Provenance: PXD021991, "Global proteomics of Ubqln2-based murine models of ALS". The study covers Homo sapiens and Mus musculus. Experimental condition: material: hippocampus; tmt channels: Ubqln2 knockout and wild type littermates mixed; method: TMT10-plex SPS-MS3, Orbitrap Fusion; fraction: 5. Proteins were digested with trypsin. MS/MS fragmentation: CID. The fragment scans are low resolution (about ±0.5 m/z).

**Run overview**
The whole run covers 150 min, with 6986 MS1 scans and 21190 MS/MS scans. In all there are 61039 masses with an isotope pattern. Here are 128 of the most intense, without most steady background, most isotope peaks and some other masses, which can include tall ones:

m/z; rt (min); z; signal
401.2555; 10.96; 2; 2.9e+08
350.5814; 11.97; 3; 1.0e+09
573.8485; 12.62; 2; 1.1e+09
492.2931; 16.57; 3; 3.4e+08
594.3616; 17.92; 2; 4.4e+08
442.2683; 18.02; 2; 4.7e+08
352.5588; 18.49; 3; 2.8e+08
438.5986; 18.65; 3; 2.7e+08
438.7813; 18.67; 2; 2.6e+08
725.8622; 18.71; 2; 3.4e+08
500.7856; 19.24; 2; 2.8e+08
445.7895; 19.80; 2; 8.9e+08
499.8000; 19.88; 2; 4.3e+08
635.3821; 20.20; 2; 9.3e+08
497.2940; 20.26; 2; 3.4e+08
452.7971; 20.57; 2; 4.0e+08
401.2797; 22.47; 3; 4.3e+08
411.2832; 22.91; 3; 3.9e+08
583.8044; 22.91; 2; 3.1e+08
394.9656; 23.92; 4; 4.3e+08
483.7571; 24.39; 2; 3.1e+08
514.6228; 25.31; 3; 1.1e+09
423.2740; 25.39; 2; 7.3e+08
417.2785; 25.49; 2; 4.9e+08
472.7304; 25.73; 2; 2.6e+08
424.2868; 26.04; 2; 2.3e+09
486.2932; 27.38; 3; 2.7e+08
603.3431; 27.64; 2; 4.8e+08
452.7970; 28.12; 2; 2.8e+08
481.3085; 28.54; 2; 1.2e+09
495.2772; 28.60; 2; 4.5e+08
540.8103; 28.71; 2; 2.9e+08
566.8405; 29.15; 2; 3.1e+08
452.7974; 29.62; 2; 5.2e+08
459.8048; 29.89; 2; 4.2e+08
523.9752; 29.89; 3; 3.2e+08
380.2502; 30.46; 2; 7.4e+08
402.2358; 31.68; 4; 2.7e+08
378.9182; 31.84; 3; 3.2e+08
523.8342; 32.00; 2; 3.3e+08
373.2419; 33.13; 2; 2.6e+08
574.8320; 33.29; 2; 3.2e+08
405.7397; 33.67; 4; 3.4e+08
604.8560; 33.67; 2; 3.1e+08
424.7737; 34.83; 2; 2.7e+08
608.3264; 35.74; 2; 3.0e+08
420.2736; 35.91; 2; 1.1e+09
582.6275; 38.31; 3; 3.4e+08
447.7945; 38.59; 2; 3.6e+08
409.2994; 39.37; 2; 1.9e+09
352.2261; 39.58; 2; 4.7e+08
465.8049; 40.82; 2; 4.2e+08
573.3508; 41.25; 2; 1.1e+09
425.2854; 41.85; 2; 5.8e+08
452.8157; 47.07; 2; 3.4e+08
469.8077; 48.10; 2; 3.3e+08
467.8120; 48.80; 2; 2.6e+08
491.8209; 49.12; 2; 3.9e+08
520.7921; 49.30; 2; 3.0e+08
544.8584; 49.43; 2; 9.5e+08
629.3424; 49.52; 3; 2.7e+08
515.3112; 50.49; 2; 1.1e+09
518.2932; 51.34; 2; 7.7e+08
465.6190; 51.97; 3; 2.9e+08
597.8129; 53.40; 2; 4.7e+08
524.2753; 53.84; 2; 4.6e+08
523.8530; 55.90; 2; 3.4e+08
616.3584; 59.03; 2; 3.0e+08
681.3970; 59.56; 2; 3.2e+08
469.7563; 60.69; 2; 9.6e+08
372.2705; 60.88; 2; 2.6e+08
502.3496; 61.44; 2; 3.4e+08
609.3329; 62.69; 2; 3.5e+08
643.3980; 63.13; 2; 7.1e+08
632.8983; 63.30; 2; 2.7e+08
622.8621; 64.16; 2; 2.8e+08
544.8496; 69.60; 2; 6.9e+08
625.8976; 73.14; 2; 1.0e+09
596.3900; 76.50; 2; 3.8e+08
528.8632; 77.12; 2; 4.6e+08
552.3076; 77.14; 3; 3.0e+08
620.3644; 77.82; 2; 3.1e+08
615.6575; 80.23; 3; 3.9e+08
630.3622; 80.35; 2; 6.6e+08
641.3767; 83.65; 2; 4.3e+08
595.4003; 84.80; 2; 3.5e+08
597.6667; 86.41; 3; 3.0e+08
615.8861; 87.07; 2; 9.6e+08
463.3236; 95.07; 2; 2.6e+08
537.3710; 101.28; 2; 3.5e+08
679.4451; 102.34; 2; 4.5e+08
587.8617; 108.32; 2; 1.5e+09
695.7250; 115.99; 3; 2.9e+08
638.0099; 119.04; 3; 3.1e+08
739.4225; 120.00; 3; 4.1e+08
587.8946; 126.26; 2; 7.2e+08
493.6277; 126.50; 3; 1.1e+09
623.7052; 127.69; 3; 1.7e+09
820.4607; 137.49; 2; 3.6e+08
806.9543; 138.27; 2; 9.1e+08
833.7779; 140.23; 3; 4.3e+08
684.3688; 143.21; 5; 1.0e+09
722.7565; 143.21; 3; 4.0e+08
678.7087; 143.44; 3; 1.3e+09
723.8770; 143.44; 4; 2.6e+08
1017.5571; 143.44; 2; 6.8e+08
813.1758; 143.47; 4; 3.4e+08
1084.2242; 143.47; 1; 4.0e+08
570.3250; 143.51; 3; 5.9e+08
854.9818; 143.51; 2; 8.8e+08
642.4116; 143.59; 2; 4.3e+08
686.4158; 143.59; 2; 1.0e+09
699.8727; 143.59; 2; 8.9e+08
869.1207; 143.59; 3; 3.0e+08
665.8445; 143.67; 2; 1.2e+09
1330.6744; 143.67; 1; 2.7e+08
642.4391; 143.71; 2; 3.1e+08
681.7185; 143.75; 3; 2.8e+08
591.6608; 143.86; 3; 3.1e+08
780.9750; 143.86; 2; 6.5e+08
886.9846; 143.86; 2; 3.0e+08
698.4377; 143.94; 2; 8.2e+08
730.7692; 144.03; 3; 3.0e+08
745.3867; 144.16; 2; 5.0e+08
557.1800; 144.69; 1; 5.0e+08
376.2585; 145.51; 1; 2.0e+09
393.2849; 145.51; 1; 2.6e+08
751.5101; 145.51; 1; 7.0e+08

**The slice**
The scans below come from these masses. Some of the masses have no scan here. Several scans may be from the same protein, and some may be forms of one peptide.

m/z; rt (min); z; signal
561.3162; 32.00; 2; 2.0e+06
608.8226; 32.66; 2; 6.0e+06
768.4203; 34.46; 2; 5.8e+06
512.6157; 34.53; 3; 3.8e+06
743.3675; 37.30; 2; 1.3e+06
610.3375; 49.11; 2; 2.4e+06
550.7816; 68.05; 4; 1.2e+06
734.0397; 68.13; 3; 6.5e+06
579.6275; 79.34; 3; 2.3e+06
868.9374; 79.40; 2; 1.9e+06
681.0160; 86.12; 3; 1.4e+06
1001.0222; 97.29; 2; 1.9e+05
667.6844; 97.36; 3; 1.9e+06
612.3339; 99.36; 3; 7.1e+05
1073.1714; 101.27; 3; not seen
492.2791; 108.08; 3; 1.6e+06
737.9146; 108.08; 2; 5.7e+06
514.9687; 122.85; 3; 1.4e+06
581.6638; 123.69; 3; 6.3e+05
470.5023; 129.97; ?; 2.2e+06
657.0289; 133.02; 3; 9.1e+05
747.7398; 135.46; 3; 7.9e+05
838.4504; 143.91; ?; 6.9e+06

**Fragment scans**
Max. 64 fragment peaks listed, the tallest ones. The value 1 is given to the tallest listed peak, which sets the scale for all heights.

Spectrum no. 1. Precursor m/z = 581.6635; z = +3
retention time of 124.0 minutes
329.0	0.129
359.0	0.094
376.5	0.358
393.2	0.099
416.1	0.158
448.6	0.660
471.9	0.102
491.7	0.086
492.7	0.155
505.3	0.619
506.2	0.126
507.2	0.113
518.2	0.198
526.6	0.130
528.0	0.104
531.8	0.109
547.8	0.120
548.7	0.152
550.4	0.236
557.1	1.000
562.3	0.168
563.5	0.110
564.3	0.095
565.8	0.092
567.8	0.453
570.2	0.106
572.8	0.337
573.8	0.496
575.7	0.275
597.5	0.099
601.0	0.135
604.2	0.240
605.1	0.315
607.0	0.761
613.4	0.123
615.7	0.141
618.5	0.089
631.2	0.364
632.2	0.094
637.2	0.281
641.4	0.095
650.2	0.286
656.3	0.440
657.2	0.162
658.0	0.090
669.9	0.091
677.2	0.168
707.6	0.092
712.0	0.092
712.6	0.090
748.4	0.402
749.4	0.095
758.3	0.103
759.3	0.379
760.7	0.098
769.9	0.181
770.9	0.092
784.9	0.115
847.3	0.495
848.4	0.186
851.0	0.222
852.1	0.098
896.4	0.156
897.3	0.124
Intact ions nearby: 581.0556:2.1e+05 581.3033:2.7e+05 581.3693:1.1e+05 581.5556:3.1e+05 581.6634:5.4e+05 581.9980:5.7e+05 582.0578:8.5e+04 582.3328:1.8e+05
Match: [TMT6plex]-ATGFAAVHQLLTER
Chance of being right: 0.99
Source protein: Bridge-like lipid transfer protein family member 1 (Bltp1, A2AAE1)
What each peak is: {"y7++": 448.6, "b8++": 492.7, "y4": 518.2, "b9++": 557.1, "b10++ or y5-H2O": 613.4, "y5": 631.2, "y5 iso1": 632.2, "b11++": 669.9, "b5": 677.2, "b6": 748.4, "b6 iso1": 749.4, "y6": 759.3, "b13++": 784.9, "b7": 847.3, "b7 iso1": 848.4, "y7": 896.4}

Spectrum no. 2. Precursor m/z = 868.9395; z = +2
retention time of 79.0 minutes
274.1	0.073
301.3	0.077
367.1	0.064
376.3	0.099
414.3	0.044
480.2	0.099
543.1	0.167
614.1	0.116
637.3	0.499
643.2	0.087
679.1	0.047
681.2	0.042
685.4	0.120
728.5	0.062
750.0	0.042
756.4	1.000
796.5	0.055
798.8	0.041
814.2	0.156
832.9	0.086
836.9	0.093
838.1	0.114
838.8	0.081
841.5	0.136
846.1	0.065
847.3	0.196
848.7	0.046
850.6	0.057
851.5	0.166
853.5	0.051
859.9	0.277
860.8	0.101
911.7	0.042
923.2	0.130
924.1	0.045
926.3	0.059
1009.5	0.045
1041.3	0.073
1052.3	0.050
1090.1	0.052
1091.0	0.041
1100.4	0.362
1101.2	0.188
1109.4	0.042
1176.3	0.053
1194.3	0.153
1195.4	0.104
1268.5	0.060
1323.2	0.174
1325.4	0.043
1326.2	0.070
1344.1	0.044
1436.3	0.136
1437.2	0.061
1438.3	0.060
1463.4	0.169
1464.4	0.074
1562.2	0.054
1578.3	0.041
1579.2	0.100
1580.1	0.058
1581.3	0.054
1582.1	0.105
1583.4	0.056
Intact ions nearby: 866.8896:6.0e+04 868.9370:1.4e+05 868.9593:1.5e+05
Match: [TMT6plex]-AIEAAENGDFSEVR
Chance of being right: 0.99
Source protein: Protein adenylyltransferase SelO, mitochondrial (Selenoo, Q9DBC0)
What each peak is: {"y2": 274.1, "b2": 414.3, "b3": 543.1, "b4": 614.1, "y5": 637.3, "b5": 685.4, "b6": 814.2, "precursor-H2O++": 859.9, "y8": 923.2, "y8 iso1": 924.1, "y9": 1052.3, "b9": 1100.4, "b9 iso1": 1101.2, "y11-H2O": 1176.3, "y11": 1194.3, "y11 iso1": 1195.4, "y12": 1323.2, "y13": 1436.3, "y13 iso1": 1437.2, "b12": 1463.4, "b12 iso1": 1464.4}

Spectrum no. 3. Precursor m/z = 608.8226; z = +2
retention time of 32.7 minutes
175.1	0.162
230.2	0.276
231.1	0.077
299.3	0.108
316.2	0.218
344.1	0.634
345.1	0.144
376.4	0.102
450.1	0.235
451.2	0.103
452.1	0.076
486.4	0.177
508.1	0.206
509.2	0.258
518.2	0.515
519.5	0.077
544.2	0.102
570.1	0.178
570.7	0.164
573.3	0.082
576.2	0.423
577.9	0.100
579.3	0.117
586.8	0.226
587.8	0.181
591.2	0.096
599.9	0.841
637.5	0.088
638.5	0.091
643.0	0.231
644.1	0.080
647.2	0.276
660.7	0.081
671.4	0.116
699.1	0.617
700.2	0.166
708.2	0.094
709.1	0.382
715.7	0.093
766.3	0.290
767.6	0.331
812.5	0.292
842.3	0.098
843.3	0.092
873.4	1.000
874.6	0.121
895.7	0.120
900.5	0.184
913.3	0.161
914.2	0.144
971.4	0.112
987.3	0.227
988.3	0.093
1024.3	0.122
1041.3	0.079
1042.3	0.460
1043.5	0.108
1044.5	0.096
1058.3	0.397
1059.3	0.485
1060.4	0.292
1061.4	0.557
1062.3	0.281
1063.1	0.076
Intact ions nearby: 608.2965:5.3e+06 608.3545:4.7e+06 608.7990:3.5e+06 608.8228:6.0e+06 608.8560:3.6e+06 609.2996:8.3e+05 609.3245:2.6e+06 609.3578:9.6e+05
Match: [TMT6plex]-NPEELTER
Chance of being right: 0.98
Source protein: G protein-activated inward rectifier potassium channel 2 (Kcnj6, P48542)
What each peak is: {"y1": 175.1, "a1": 316.2, "b1": 344.1, "y4": 518.2, "b3": 570.1, "precursor-H2O++": 599.9, "y5": 647.2, "b4": 699.1, "b4 iso1": 700.2, "b5": 812.5, "y7": 873.4, "y7 iso1": 874.6, "b6": 913.3, "b7-H2O": 1024.3, "b7": 1042.3, "b7 iso1": 1043.5}

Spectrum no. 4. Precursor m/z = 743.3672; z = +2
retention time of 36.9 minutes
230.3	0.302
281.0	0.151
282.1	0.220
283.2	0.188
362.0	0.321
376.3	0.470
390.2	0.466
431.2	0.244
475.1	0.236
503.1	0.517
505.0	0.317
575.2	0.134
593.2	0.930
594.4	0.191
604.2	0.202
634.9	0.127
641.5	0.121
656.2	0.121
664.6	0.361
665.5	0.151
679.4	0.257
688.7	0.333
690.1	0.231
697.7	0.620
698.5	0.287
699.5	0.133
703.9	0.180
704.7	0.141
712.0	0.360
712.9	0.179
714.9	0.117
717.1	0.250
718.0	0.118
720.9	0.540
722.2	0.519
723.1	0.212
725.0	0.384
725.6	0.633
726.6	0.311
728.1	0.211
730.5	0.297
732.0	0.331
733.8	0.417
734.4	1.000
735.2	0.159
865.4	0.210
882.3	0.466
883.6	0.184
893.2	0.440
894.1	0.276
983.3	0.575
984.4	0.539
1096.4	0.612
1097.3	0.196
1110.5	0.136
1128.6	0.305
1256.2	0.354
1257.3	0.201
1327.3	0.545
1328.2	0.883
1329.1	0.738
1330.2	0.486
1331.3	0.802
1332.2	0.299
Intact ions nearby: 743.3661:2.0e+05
Match: [TMT6plex]-C[Carbamidomethyl]ITC[Carbamidomethyl]EGC[Carbamidomethyl]K[TMT6plex]
Chance of being right: 0.99
Source protein: Thyroid hormone receptor alpha (Thra, P63058) (or a close relative)
What each peak is: {"a1": 362.0, "y1": 376.3, "b1": 390.2, "a2": 475.1, "b2": 503.1, "y3-H2O": 575.2, "y3": 593.2, "b3": 604.2, "y4": 722.2, "y4 iso1": 723.1, "precursor-H2O++": 734.4, "y5": 882.3, "b5": 893.2, "b5 iso1": 894.1, "y6": 983.3, "y7": 1096.4, "y7 iso1": 1097.3, "b7": 1110.5}

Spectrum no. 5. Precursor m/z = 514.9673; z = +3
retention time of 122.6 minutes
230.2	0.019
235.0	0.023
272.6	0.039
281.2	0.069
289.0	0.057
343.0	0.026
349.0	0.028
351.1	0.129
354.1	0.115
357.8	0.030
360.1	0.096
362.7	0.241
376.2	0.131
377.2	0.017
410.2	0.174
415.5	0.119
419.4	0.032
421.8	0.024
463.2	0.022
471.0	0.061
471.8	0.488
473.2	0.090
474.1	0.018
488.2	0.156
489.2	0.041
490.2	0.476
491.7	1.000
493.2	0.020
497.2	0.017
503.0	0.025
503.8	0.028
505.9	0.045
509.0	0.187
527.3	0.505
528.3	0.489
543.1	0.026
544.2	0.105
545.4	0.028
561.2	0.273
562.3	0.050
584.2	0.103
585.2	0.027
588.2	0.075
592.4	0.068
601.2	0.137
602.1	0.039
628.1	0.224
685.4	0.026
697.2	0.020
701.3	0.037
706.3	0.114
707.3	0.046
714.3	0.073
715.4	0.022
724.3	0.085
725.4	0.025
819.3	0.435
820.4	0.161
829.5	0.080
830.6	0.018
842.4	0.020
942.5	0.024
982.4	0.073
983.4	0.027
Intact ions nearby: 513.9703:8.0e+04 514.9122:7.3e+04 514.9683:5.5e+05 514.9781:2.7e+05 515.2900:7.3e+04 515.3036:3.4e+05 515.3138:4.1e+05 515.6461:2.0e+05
Match: [TMT6plex]-LAEYLYANK[TMT6plex]
Chance of being right: 0.99
Source protein: NAD-dependent malic enzyme, mitochondrial (Me2, Q99KE1)
What each peak is: {"y3++": 281.2, "b4++ or y4-NH3++": 354.1, "y4++": 362.7, "y1": 376.2, "y1 iso1": 377.2, "b5++": 410.2, "y2-NH3": 473.2, "y2-NH3 iso1": 474.1, "y2": 490.2, "b6++": 491.7, "precursor-H2O+++": 509.0, "b7++": 527.3, "y3-NH3": 544.2, "y3": 561.2, "y3 iso1": 562.3, "b8++": 584.2, "y8++": 601.2, "b4": 706.3, "y4": 724.3, "y4 iso1": 725.4, "b5": 819.3, "b5 iso1": 820.4, "b6": 982.4, "b6 iso1": 983.4}

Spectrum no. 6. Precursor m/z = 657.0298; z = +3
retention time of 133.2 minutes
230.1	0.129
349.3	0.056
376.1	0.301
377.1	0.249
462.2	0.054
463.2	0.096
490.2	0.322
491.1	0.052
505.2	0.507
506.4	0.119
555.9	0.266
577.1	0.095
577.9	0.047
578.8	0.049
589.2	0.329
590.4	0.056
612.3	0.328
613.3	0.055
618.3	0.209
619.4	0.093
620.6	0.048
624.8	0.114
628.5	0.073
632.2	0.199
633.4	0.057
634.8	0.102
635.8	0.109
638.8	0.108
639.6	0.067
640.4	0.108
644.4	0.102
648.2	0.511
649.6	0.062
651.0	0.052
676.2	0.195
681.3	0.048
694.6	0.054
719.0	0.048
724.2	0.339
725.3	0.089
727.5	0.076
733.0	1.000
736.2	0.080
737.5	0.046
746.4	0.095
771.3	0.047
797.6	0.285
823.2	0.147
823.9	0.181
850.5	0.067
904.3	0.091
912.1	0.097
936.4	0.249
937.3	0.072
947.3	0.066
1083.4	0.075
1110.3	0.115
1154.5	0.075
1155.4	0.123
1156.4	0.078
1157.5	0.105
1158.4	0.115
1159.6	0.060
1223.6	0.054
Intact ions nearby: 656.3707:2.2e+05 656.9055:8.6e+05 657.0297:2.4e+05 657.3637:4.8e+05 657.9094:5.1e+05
Match: [TMT6plex]-SMIEQEYLQIEK[TMT6plex]
Chance of being right: 0.90
Source protein: Tudor domain-containing protein 7 (Tdrd7, Q8K1H1)
What each peak is: {"y1": 376.1, "y2": 505.2, "b7++": 555.9, "b8++": 612.3, "y3": 618.3, "y3 iso1": 619.4, "y8++": 640.4, "precursor-H2O+++": 651.0, "b9++": 676.2, "b10++": 733.0, "y4": 746.4, "b11++": 797.6, "b6": 947.3, "b7": 1110.3, "b8": 1223.6}

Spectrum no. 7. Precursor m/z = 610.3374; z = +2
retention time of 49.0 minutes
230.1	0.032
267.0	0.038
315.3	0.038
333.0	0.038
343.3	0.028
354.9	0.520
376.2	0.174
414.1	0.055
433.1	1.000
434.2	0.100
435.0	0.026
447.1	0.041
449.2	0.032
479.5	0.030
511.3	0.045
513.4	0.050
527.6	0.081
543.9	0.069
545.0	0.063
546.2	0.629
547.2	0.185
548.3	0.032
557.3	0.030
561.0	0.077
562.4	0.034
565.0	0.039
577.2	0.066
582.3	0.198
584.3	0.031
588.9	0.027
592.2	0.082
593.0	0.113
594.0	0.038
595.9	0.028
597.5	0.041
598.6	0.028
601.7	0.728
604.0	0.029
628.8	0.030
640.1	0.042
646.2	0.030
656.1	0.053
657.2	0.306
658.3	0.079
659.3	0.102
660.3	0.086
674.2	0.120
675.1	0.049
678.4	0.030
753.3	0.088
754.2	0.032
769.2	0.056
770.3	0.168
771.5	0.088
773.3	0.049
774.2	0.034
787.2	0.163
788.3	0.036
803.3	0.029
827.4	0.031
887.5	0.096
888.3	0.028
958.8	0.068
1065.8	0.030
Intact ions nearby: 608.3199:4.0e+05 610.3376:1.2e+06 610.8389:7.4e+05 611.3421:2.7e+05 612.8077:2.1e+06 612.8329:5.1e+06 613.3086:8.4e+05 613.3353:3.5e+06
Match: C[Carbamidomethyl]TANNLLGK[TMT6plex]
Chance of being right: 0.99
Source protein: Isoform 2 of Neural cell adhesion molecule L1-like protein (Chl1, P70232-2) (or a close relative)
What each peak is: {"b3": 333.0, "y1": 376.2, "y2": 433.1, "y2 iso1": 434.2, "b4": 447.1, "y3": 546.2, "y3 iso1": 547.2, "b5": 561.0, "precursor-H2O++": 601.7, "a6": 646.2, "b6-H2O": 656.1, "b6-NH3": 657.2, "b6-NH3 iso1": 658.3, "y4": 659.3, "b6": 674.2, "b6 iso1": 675.1, "b7-H2O": 769.2, "b7-NH3": 770.3, "y5": 773.3, "b7": 787.2, "b7 iso1": 788.3, "y6": 887.5}

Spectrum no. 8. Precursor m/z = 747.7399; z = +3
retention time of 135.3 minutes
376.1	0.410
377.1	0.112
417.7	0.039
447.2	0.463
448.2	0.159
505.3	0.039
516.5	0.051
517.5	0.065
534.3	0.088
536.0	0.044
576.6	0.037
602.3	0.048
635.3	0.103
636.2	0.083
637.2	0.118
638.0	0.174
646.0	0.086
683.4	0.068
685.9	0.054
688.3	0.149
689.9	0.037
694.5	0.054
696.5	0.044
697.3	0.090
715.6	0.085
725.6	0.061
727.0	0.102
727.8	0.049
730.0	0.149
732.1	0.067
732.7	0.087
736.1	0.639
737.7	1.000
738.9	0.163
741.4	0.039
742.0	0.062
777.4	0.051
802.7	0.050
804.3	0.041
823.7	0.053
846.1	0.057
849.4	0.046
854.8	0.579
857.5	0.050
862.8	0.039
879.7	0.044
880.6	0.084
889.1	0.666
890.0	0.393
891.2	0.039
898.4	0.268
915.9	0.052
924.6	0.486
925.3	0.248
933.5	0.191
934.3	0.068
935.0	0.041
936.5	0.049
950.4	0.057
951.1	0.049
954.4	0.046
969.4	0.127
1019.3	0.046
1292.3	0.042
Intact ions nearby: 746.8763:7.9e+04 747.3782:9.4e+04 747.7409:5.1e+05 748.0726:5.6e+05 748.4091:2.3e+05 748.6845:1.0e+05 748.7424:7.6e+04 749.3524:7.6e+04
Match: [TMT6plex]-DLAENFVTTATVDTSAK[TMT6plex]
Chance of being right: 0.90
Source protein: Signal-induced proliferation-associated 1-like protein 2 (Sipa1l2, Q80TE4)
What each peak is: {"y1": 376.1, "y1 iso1": 377.1, "y2": 447.2, "y2 iso1": 448.2, "y3": 534.3, "y4": 635.3, "b11-H2O++ or b11-NH3++": 688.3, "b11++": 697.3, "b12-H2O++": 737.7, "y6": 849.4, "b14++": 854.8, "b15-H2O++": 889.1, "b15++": 898.4, "b16-H2O++": 924.6, "b16++ or y7-NH3": 933.5, "y7": 950.4}

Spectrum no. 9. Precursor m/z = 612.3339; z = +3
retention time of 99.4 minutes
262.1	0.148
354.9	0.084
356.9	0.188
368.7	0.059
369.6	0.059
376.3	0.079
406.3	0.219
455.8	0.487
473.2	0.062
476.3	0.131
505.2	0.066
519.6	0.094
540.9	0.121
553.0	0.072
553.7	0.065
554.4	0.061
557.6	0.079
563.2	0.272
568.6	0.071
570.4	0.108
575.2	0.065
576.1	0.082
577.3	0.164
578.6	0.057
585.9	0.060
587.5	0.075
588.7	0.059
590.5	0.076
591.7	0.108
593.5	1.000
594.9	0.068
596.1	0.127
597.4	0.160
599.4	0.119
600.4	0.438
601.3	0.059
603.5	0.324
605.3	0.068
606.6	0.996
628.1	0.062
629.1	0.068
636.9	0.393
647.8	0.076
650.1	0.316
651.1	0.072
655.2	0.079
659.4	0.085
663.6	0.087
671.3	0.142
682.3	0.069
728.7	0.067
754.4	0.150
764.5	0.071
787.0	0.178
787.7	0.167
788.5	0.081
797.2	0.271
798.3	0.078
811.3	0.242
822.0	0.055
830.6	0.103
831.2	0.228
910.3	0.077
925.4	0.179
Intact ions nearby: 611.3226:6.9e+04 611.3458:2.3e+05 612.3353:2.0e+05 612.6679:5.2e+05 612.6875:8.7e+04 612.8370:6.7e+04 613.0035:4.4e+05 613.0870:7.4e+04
Match: [TMT6plex]-QPVTVGVQFSSDVSR
Chance of being right: 0.99
Source protein: Bridge-like lipid transfer protein family member 1 (Bltp1, A2AAE1)
What each peak is: {"y2": 262.1, "b7++": 455.8, "y4": 476.3, "b3": 554.4, "y5": 563.2, "b9++": 593.5, "precursor-H2O+++": 606.6, "b10++": 636.9, "y6": 650.1, "y6 iso1": 651.1, "b4": 655.2, "b11-H2O++": 671.3, "b5": 754.4, "b13++": 787.7, "y7": 797.2, "y7 iso1": 798.3, "b6": 811.3, "b14++": 831.2, "b7": 910.3, "y8": 925.4}

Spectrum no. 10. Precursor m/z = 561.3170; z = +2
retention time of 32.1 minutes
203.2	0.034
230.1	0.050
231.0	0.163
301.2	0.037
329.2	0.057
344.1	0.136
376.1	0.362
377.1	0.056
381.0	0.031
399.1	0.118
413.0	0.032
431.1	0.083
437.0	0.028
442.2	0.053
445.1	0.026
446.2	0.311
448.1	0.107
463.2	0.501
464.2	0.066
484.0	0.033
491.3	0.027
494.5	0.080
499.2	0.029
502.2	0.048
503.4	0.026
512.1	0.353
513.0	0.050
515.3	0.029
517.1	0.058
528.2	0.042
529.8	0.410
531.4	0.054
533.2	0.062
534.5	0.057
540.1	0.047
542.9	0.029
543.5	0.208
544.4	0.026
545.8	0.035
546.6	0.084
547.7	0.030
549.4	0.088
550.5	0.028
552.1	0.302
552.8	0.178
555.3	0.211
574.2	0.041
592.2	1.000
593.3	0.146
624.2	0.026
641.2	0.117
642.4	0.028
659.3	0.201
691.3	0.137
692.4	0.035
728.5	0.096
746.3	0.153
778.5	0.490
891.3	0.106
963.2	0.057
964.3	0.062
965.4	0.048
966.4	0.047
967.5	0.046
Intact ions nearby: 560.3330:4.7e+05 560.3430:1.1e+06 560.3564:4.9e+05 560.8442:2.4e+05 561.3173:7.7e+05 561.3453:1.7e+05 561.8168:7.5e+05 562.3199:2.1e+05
Match: TEISVESK[TMT6plex]
Chance of being right: 0.99
Source protein: Twinfilin-2 (Twf2, Q9Z0P5)
What each peak is: {"a2": 203.2, "b2": 231.0, "b3": 344.1, "y1": 376.1, "y1 iso1": 377.1, "b4-H2O": 413.0, "b4": 431.1, "y6++": 446.2, "y2": 463.2, "y2 iso1": 464.2, "b5-H2O": 512.1, "b5-H2O iso1": 513.0, "precursor-H2O++": 552.1, "y3-H2O": 574.2, "y3": 592.2, "y3 iso1": 593.3, "b6-H2O": 641.2, "b6": 659.3, "y4": 691.3, "y4 iso1": 692.4, "b7": 746.3, "y5": 778.5, "y6": 891.3}

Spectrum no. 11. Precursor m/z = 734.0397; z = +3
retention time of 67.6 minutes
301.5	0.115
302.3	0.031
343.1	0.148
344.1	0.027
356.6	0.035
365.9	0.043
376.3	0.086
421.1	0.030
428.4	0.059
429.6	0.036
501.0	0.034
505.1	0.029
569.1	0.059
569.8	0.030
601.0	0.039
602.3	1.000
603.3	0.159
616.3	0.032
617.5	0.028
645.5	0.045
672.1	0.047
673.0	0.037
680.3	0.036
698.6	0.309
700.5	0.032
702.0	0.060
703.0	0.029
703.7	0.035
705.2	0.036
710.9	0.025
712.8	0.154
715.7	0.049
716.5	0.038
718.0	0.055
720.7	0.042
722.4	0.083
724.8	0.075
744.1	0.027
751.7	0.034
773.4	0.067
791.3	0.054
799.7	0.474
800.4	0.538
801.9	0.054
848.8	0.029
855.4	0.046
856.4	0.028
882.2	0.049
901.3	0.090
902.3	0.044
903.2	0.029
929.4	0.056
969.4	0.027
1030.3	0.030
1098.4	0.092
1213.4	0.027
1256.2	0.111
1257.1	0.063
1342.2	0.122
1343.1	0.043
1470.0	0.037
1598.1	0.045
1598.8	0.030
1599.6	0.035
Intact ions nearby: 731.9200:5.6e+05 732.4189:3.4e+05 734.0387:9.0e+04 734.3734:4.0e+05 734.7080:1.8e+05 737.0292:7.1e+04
Match: [TMT6plex]-LPEEPSSEDEQQPEK[TMT6plex]
Chance of being right: 0.99
Source protein: Intersectin-1 (Itsn1, Q9Z0R4)
What each peak is: {"y3++": 301.5, "b1": 343.1, "y1": 376.3, "y2": 505.1, "y3": 602.3, "y3 iso1": 603.3, "y8++": 616.3, "b4-H2O": 680.3, "b4": 698.6, "y11++": 751.7, "b12++": 800.4, "y14++": 929.4, "b8": 1098.4, "b9": 1213.4, "b10": 1342.2, "b10 iso1": 1343.1, "b12": 1598.8, "b12 iso1": 1599.6}

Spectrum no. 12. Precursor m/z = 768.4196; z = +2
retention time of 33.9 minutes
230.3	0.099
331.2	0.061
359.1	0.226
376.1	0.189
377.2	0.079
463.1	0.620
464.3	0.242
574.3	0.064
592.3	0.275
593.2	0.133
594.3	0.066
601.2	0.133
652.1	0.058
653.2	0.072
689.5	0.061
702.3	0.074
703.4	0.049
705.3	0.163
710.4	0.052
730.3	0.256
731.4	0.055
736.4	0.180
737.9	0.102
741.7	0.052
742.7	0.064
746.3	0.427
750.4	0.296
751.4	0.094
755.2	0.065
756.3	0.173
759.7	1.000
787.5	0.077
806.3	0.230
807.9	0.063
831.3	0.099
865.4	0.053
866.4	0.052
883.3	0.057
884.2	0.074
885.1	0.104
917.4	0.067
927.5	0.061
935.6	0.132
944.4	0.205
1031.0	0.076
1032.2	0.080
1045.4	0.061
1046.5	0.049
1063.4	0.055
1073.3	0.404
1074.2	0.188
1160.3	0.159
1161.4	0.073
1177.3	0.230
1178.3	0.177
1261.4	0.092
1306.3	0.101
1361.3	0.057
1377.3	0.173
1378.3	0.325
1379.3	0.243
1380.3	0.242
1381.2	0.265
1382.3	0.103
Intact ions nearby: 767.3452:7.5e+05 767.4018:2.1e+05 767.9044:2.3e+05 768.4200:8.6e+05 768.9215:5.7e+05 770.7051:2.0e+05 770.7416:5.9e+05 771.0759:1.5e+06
Match: [TMT6plex]-ENQETLESK[TMT6plex]
Chance of being right: 0.99
Source protein: STE20-like serine/threonine-protein kinase (Slk, O54988)
What each peak is: {"a1": 331.2, "b1": 359.1, "y1": 376.1, "y2": 463.1, "y3-H2O": 574.3, "y3": 592.3, "y3 iso1": 593.2, "b3": 601.2, "a4": 702.3, "y4": 705.3, "b4": 730.3, "b4 iso1": 731.4, "precursor-H2O++": 759.7, "y5": 806.3, "b5": 831.3, "y6-H2O": 917.4, "b6-NH3": 927.5, "b6": 944.4, "y7": 1063.4, "b7": 1073.3, "b7 iso1": 1074.2, "b8": 1160.3, "b8 iso1": 1161.4, "y8": 1177.3, "y8 iso1": 1178.3}

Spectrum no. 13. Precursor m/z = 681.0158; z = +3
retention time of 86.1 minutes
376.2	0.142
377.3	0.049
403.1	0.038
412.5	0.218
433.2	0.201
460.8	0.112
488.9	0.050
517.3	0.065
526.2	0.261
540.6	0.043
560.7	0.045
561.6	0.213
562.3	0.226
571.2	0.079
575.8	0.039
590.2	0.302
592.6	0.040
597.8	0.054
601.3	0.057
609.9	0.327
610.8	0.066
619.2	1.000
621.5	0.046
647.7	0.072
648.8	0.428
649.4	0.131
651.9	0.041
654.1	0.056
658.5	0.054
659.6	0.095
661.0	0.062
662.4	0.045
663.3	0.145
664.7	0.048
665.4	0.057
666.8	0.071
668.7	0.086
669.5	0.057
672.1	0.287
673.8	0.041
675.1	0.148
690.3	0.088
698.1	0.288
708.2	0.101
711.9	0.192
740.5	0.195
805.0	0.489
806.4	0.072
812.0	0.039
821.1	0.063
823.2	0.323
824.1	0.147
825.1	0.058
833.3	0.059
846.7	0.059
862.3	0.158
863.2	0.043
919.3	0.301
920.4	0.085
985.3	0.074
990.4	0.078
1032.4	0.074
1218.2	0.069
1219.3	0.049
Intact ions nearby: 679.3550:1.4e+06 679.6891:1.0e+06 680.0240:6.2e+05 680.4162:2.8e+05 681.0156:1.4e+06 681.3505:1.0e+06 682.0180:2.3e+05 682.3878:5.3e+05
Match: [TMT6plex]-NNLHDPMAGGWGEGK[TMT6plex]
Chance of being right: 0.99
Source protein: Amyloid beta precursor protein binding family B member 1 (Apbb1, Q9QXJ1)
What each peak is: {"y1": 376.2, "y1 iso1": 377.3, "b5++": 412.5, "y2": 433.2, "b6++": 460.8, "b7++": 526.2, "b8++ or y9++": 561.6, "b3": 571.2, "b9++": 590.2, "y10++": 609.9, "y4": 619.2, "precursor-H2O+++": 675.1, "b4-H2O": 690.3, "b4": 708.2, "b11++": 711.9, "b12++": 740.5, "b13++ or y5": 805.0, "b5": 823.2, "b5 iso1": 824.1, "b14++": 833.3, "y6": 862.3, "y6 iso1": 863.2, "y7": 919.3, "y8": 990.4}

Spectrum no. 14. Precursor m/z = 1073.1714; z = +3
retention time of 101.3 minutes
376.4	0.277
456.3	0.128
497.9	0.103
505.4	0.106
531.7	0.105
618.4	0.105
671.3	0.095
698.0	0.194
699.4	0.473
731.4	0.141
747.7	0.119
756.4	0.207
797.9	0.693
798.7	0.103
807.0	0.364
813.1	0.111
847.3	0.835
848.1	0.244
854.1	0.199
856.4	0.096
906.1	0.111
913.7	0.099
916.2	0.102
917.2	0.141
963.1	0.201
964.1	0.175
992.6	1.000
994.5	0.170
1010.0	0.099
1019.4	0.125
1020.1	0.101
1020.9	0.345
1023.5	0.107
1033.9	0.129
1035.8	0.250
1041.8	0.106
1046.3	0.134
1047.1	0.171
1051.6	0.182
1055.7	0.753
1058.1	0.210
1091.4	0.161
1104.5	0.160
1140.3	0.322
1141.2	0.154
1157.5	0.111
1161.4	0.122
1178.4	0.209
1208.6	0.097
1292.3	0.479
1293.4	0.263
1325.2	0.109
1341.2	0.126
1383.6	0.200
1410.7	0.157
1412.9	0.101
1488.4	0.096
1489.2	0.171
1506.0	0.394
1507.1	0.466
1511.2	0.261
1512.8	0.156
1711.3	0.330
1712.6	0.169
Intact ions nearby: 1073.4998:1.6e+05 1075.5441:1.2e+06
Match: [TMT6plex]-LENLPDTQDQQTVDVNSVSEEN[Deamidated]ENNR
Chance of being right: 0.40
Alternative assignments: [TMT6plex]-LENLPDTQDQQTVDVNSVSEENENN[Deamidated]R (confidence 0.30); [TMT6plex]-LENLPDTQDQQTVDVNSVSEENEN[Deamidated]NR (confidence 0.15)
Too few site-determining ions to place the modification firmly.
Source protein: STE20-like serine/threonine-protein kinase (Slk, O54988)
What each peak is, assuming the first: {"a4": 671.3, "b4": 699.4, "b12++": 807.0, "b13-H2O++": 847.3, "y15++": 854.1, "b13++": 856.4, "b14++": 913.7, "y8": 992.6, "b7-H2O": 994.5, "b16++": 1020.9, "y9": 1091.4, "b18-H2O++": 1104.5, "b8": 1140.3, "b8 iso1": 1141.2, "b19++": 1157.5, "y10-NH3": 1161.4, "y10": 1178.4, "y11": 1292.3, "y11 iso1": 1293.4, "b10": 1383.6}

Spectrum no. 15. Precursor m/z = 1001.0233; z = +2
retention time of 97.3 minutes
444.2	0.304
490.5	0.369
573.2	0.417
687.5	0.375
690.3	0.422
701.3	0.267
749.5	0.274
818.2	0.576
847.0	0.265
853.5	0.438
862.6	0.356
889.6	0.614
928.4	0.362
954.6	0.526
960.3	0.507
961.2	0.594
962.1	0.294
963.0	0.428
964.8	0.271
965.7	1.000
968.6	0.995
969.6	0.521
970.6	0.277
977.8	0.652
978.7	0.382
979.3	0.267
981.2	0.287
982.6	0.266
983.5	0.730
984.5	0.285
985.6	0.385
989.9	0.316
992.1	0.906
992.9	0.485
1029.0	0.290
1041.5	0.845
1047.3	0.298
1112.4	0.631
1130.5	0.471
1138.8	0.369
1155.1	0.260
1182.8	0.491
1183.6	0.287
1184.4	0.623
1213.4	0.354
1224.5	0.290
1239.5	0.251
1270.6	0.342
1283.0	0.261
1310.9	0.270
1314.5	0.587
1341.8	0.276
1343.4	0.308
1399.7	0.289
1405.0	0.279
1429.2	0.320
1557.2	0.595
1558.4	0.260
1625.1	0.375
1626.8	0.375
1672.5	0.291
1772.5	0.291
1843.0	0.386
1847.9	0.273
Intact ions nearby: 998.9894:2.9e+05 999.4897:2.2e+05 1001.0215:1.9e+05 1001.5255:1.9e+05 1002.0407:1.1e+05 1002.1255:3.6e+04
Match: [TMT6plex]-VDENMAASTYSLNK[TMT6plex]
Chance of being right: 0.99
Source protein: Protein TANC2 (Tanc2, A2A690)
What each peak is: {"b2": 444.2, "b3": 573.2, "y4": 690.3, "b5": 818.2, "y5": 853.5, "b6": 889.6, "y6": 954.6, "b7": 960.3, "precursor-H2O++": 992.1, "y7": 1041.5, "b8": 1047.3, "y8": 1112.4, "b9-H2O": 1130.5, "y10": 1314.5, "y13": 1672.5}

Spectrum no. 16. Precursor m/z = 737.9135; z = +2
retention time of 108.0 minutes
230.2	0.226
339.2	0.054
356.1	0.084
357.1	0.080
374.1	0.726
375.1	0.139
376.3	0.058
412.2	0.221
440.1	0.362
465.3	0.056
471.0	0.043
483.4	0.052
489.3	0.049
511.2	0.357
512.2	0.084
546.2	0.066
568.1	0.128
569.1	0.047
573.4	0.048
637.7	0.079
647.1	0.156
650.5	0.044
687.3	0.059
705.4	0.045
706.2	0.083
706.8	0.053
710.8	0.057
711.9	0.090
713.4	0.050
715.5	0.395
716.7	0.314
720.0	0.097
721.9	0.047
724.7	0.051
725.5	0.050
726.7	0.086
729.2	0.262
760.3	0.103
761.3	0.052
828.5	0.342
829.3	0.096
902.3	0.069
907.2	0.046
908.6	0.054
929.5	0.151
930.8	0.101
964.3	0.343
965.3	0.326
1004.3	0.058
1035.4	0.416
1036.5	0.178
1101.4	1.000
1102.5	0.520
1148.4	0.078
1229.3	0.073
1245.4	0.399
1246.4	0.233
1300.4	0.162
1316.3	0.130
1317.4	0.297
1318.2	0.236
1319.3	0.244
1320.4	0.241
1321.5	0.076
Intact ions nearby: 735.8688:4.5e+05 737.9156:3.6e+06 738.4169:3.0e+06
Match: [TMT6plex]-PIAGFITGDQAR
Chance of being right: 0.99
Source protein: Intersectin-1 (Itsn1, Q9Z0R4)
What each peak is: {"y3-H2O": 356.1, "y3": 374.1, "y3 iso1": 375.1, "a2": 412.2, "b2": 440.1, "y4-H2O": 471.0, "a3": 483.4, "b3": 511.2, "b3 iso1": 512.2, "y5": 546.2, "b4": 568.1, "b4 iso1": 569.1, "y6": 647.1, "a5": 687.3, "b5": 715.5, "y7": 760.3, "y7 iso1": 761.3, "b6": 828.5, "b6 iso1": 829.3, "b7": 929.5, "y9": 964.3, "y10": 1035.4, "y10 iso1": 1036.5, "b9": 1101.4, "b9 iso1": 1102.5, "y11": 1148.4}

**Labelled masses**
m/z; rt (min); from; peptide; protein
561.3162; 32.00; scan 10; TEISVESK[TMT6plex]; Twf2
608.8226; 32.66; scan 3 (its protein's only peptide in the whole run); [TMT6plex]-NPEELTER; Kcnj6 (rests on one peptide)
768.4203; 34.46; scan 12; [TMT6plex]-ENQETLESK[TMT6plex]; Slk
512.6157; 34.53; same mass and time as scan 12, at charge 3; [TMT6plex]-ENQETLESK[TMT6plex]; Slk
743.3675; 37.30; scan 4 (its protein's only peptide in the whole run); [TMT6plex]-C[Carbamidomethyl]ITC[Carbamidomethyl]EGC[Carbamidomethyl]K[TMT6plex]; Thra (or a close relative) (rests on one peptide)
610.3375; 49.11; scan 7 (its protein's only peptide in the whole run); C[Carbamidomethyl]TANNLLGK[TMT6plex]; Chl1 (or a close relative) (rests on one peptide)
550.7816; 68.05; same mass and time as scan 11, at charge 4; [TMT6plex]-LPEEPSSEDEQQPEK[TMT6plex]; Itsn1
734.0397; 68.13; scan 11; [TMT6plex]-LPEEPSSEDEQQPEK[TMT6plex]; Itsn1
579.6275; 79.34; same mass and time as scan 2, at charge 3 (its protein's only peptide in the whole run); [TMT6plex]-AIEAAENGDFSEVR; Selenoo (rests on one peptide)
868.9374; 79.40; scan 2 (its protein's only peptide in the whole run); [TMT6plex]-AIEAAENGDFSEVR; Selenoo (rests on one peptide)
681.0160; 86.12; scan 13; [TMT6plex]-NNLHDPMAGGWGEGK[TMT6plex]; Apbb1
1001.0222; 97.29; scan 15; [TMT6plex]-VDENMAASTYSLNK[TMT6plex]; Tanc2
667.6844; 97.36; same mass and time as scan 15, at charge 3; [TMT6plex]-VDENMAASTYSLNK[TMT6plex]; Tanc2
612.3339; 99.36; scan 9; [TMT6plex]-QPVTVGVQFSSDVSR; Bltp1
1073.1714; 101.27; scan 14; [TMT6plex]-LENLPDTQDQQTVDVNSVSEEN[Deamidated]ENNR (site uncertain); Slk
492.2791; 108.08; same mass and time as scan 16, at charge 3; [TMT6plex]-PIAGFITGDQAR; Itsn1
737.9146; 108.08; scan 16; [TMT6plex]-PIAGFITGDQAR; Itsn1
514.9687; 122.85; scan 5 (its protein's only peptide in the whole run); [TMT6plex]-LAEYLYANK[TMT6plex]; Me2 (rests on one peptide)
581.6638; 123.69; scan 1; [TMT6plex]-ATGFAAVHQLLTER; Bltp1
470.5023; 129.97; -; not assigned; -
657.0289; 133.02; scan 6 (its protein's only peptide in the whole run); [TMT6plex]-SMIEQEYLQIEK[TMT6plex]; Tdrd7 (rests on one peptide)
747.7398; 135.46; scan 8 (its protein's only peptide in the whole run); [TMT6plex]-DLAENFVTTATVDTSAK[TMT6plex]; Sipa1l2 (rests on one peptide)
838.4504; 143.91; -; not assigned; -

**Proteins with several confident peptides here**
- Scans 1 and 9: 2 peptides of Bridge-like lipid transfer protein family member 1 (Bltp1, A2AAE1). These scans cover residues 1333-1347 and 3757-3770 of its 5005 residues.
- Scans 11 and 16: 2 peptides of Intersectin-1 (Itsn1, Q9Z0R4). These scans cover residues 34-45 and 329-343 of its 1714 residues.
- Scans 12 and 14: 2 peptides of STE20-like serine/threonine-protein kinase (Slk, O54988). These scans cover residues 428-453 and 472-480 of its 1233 residues.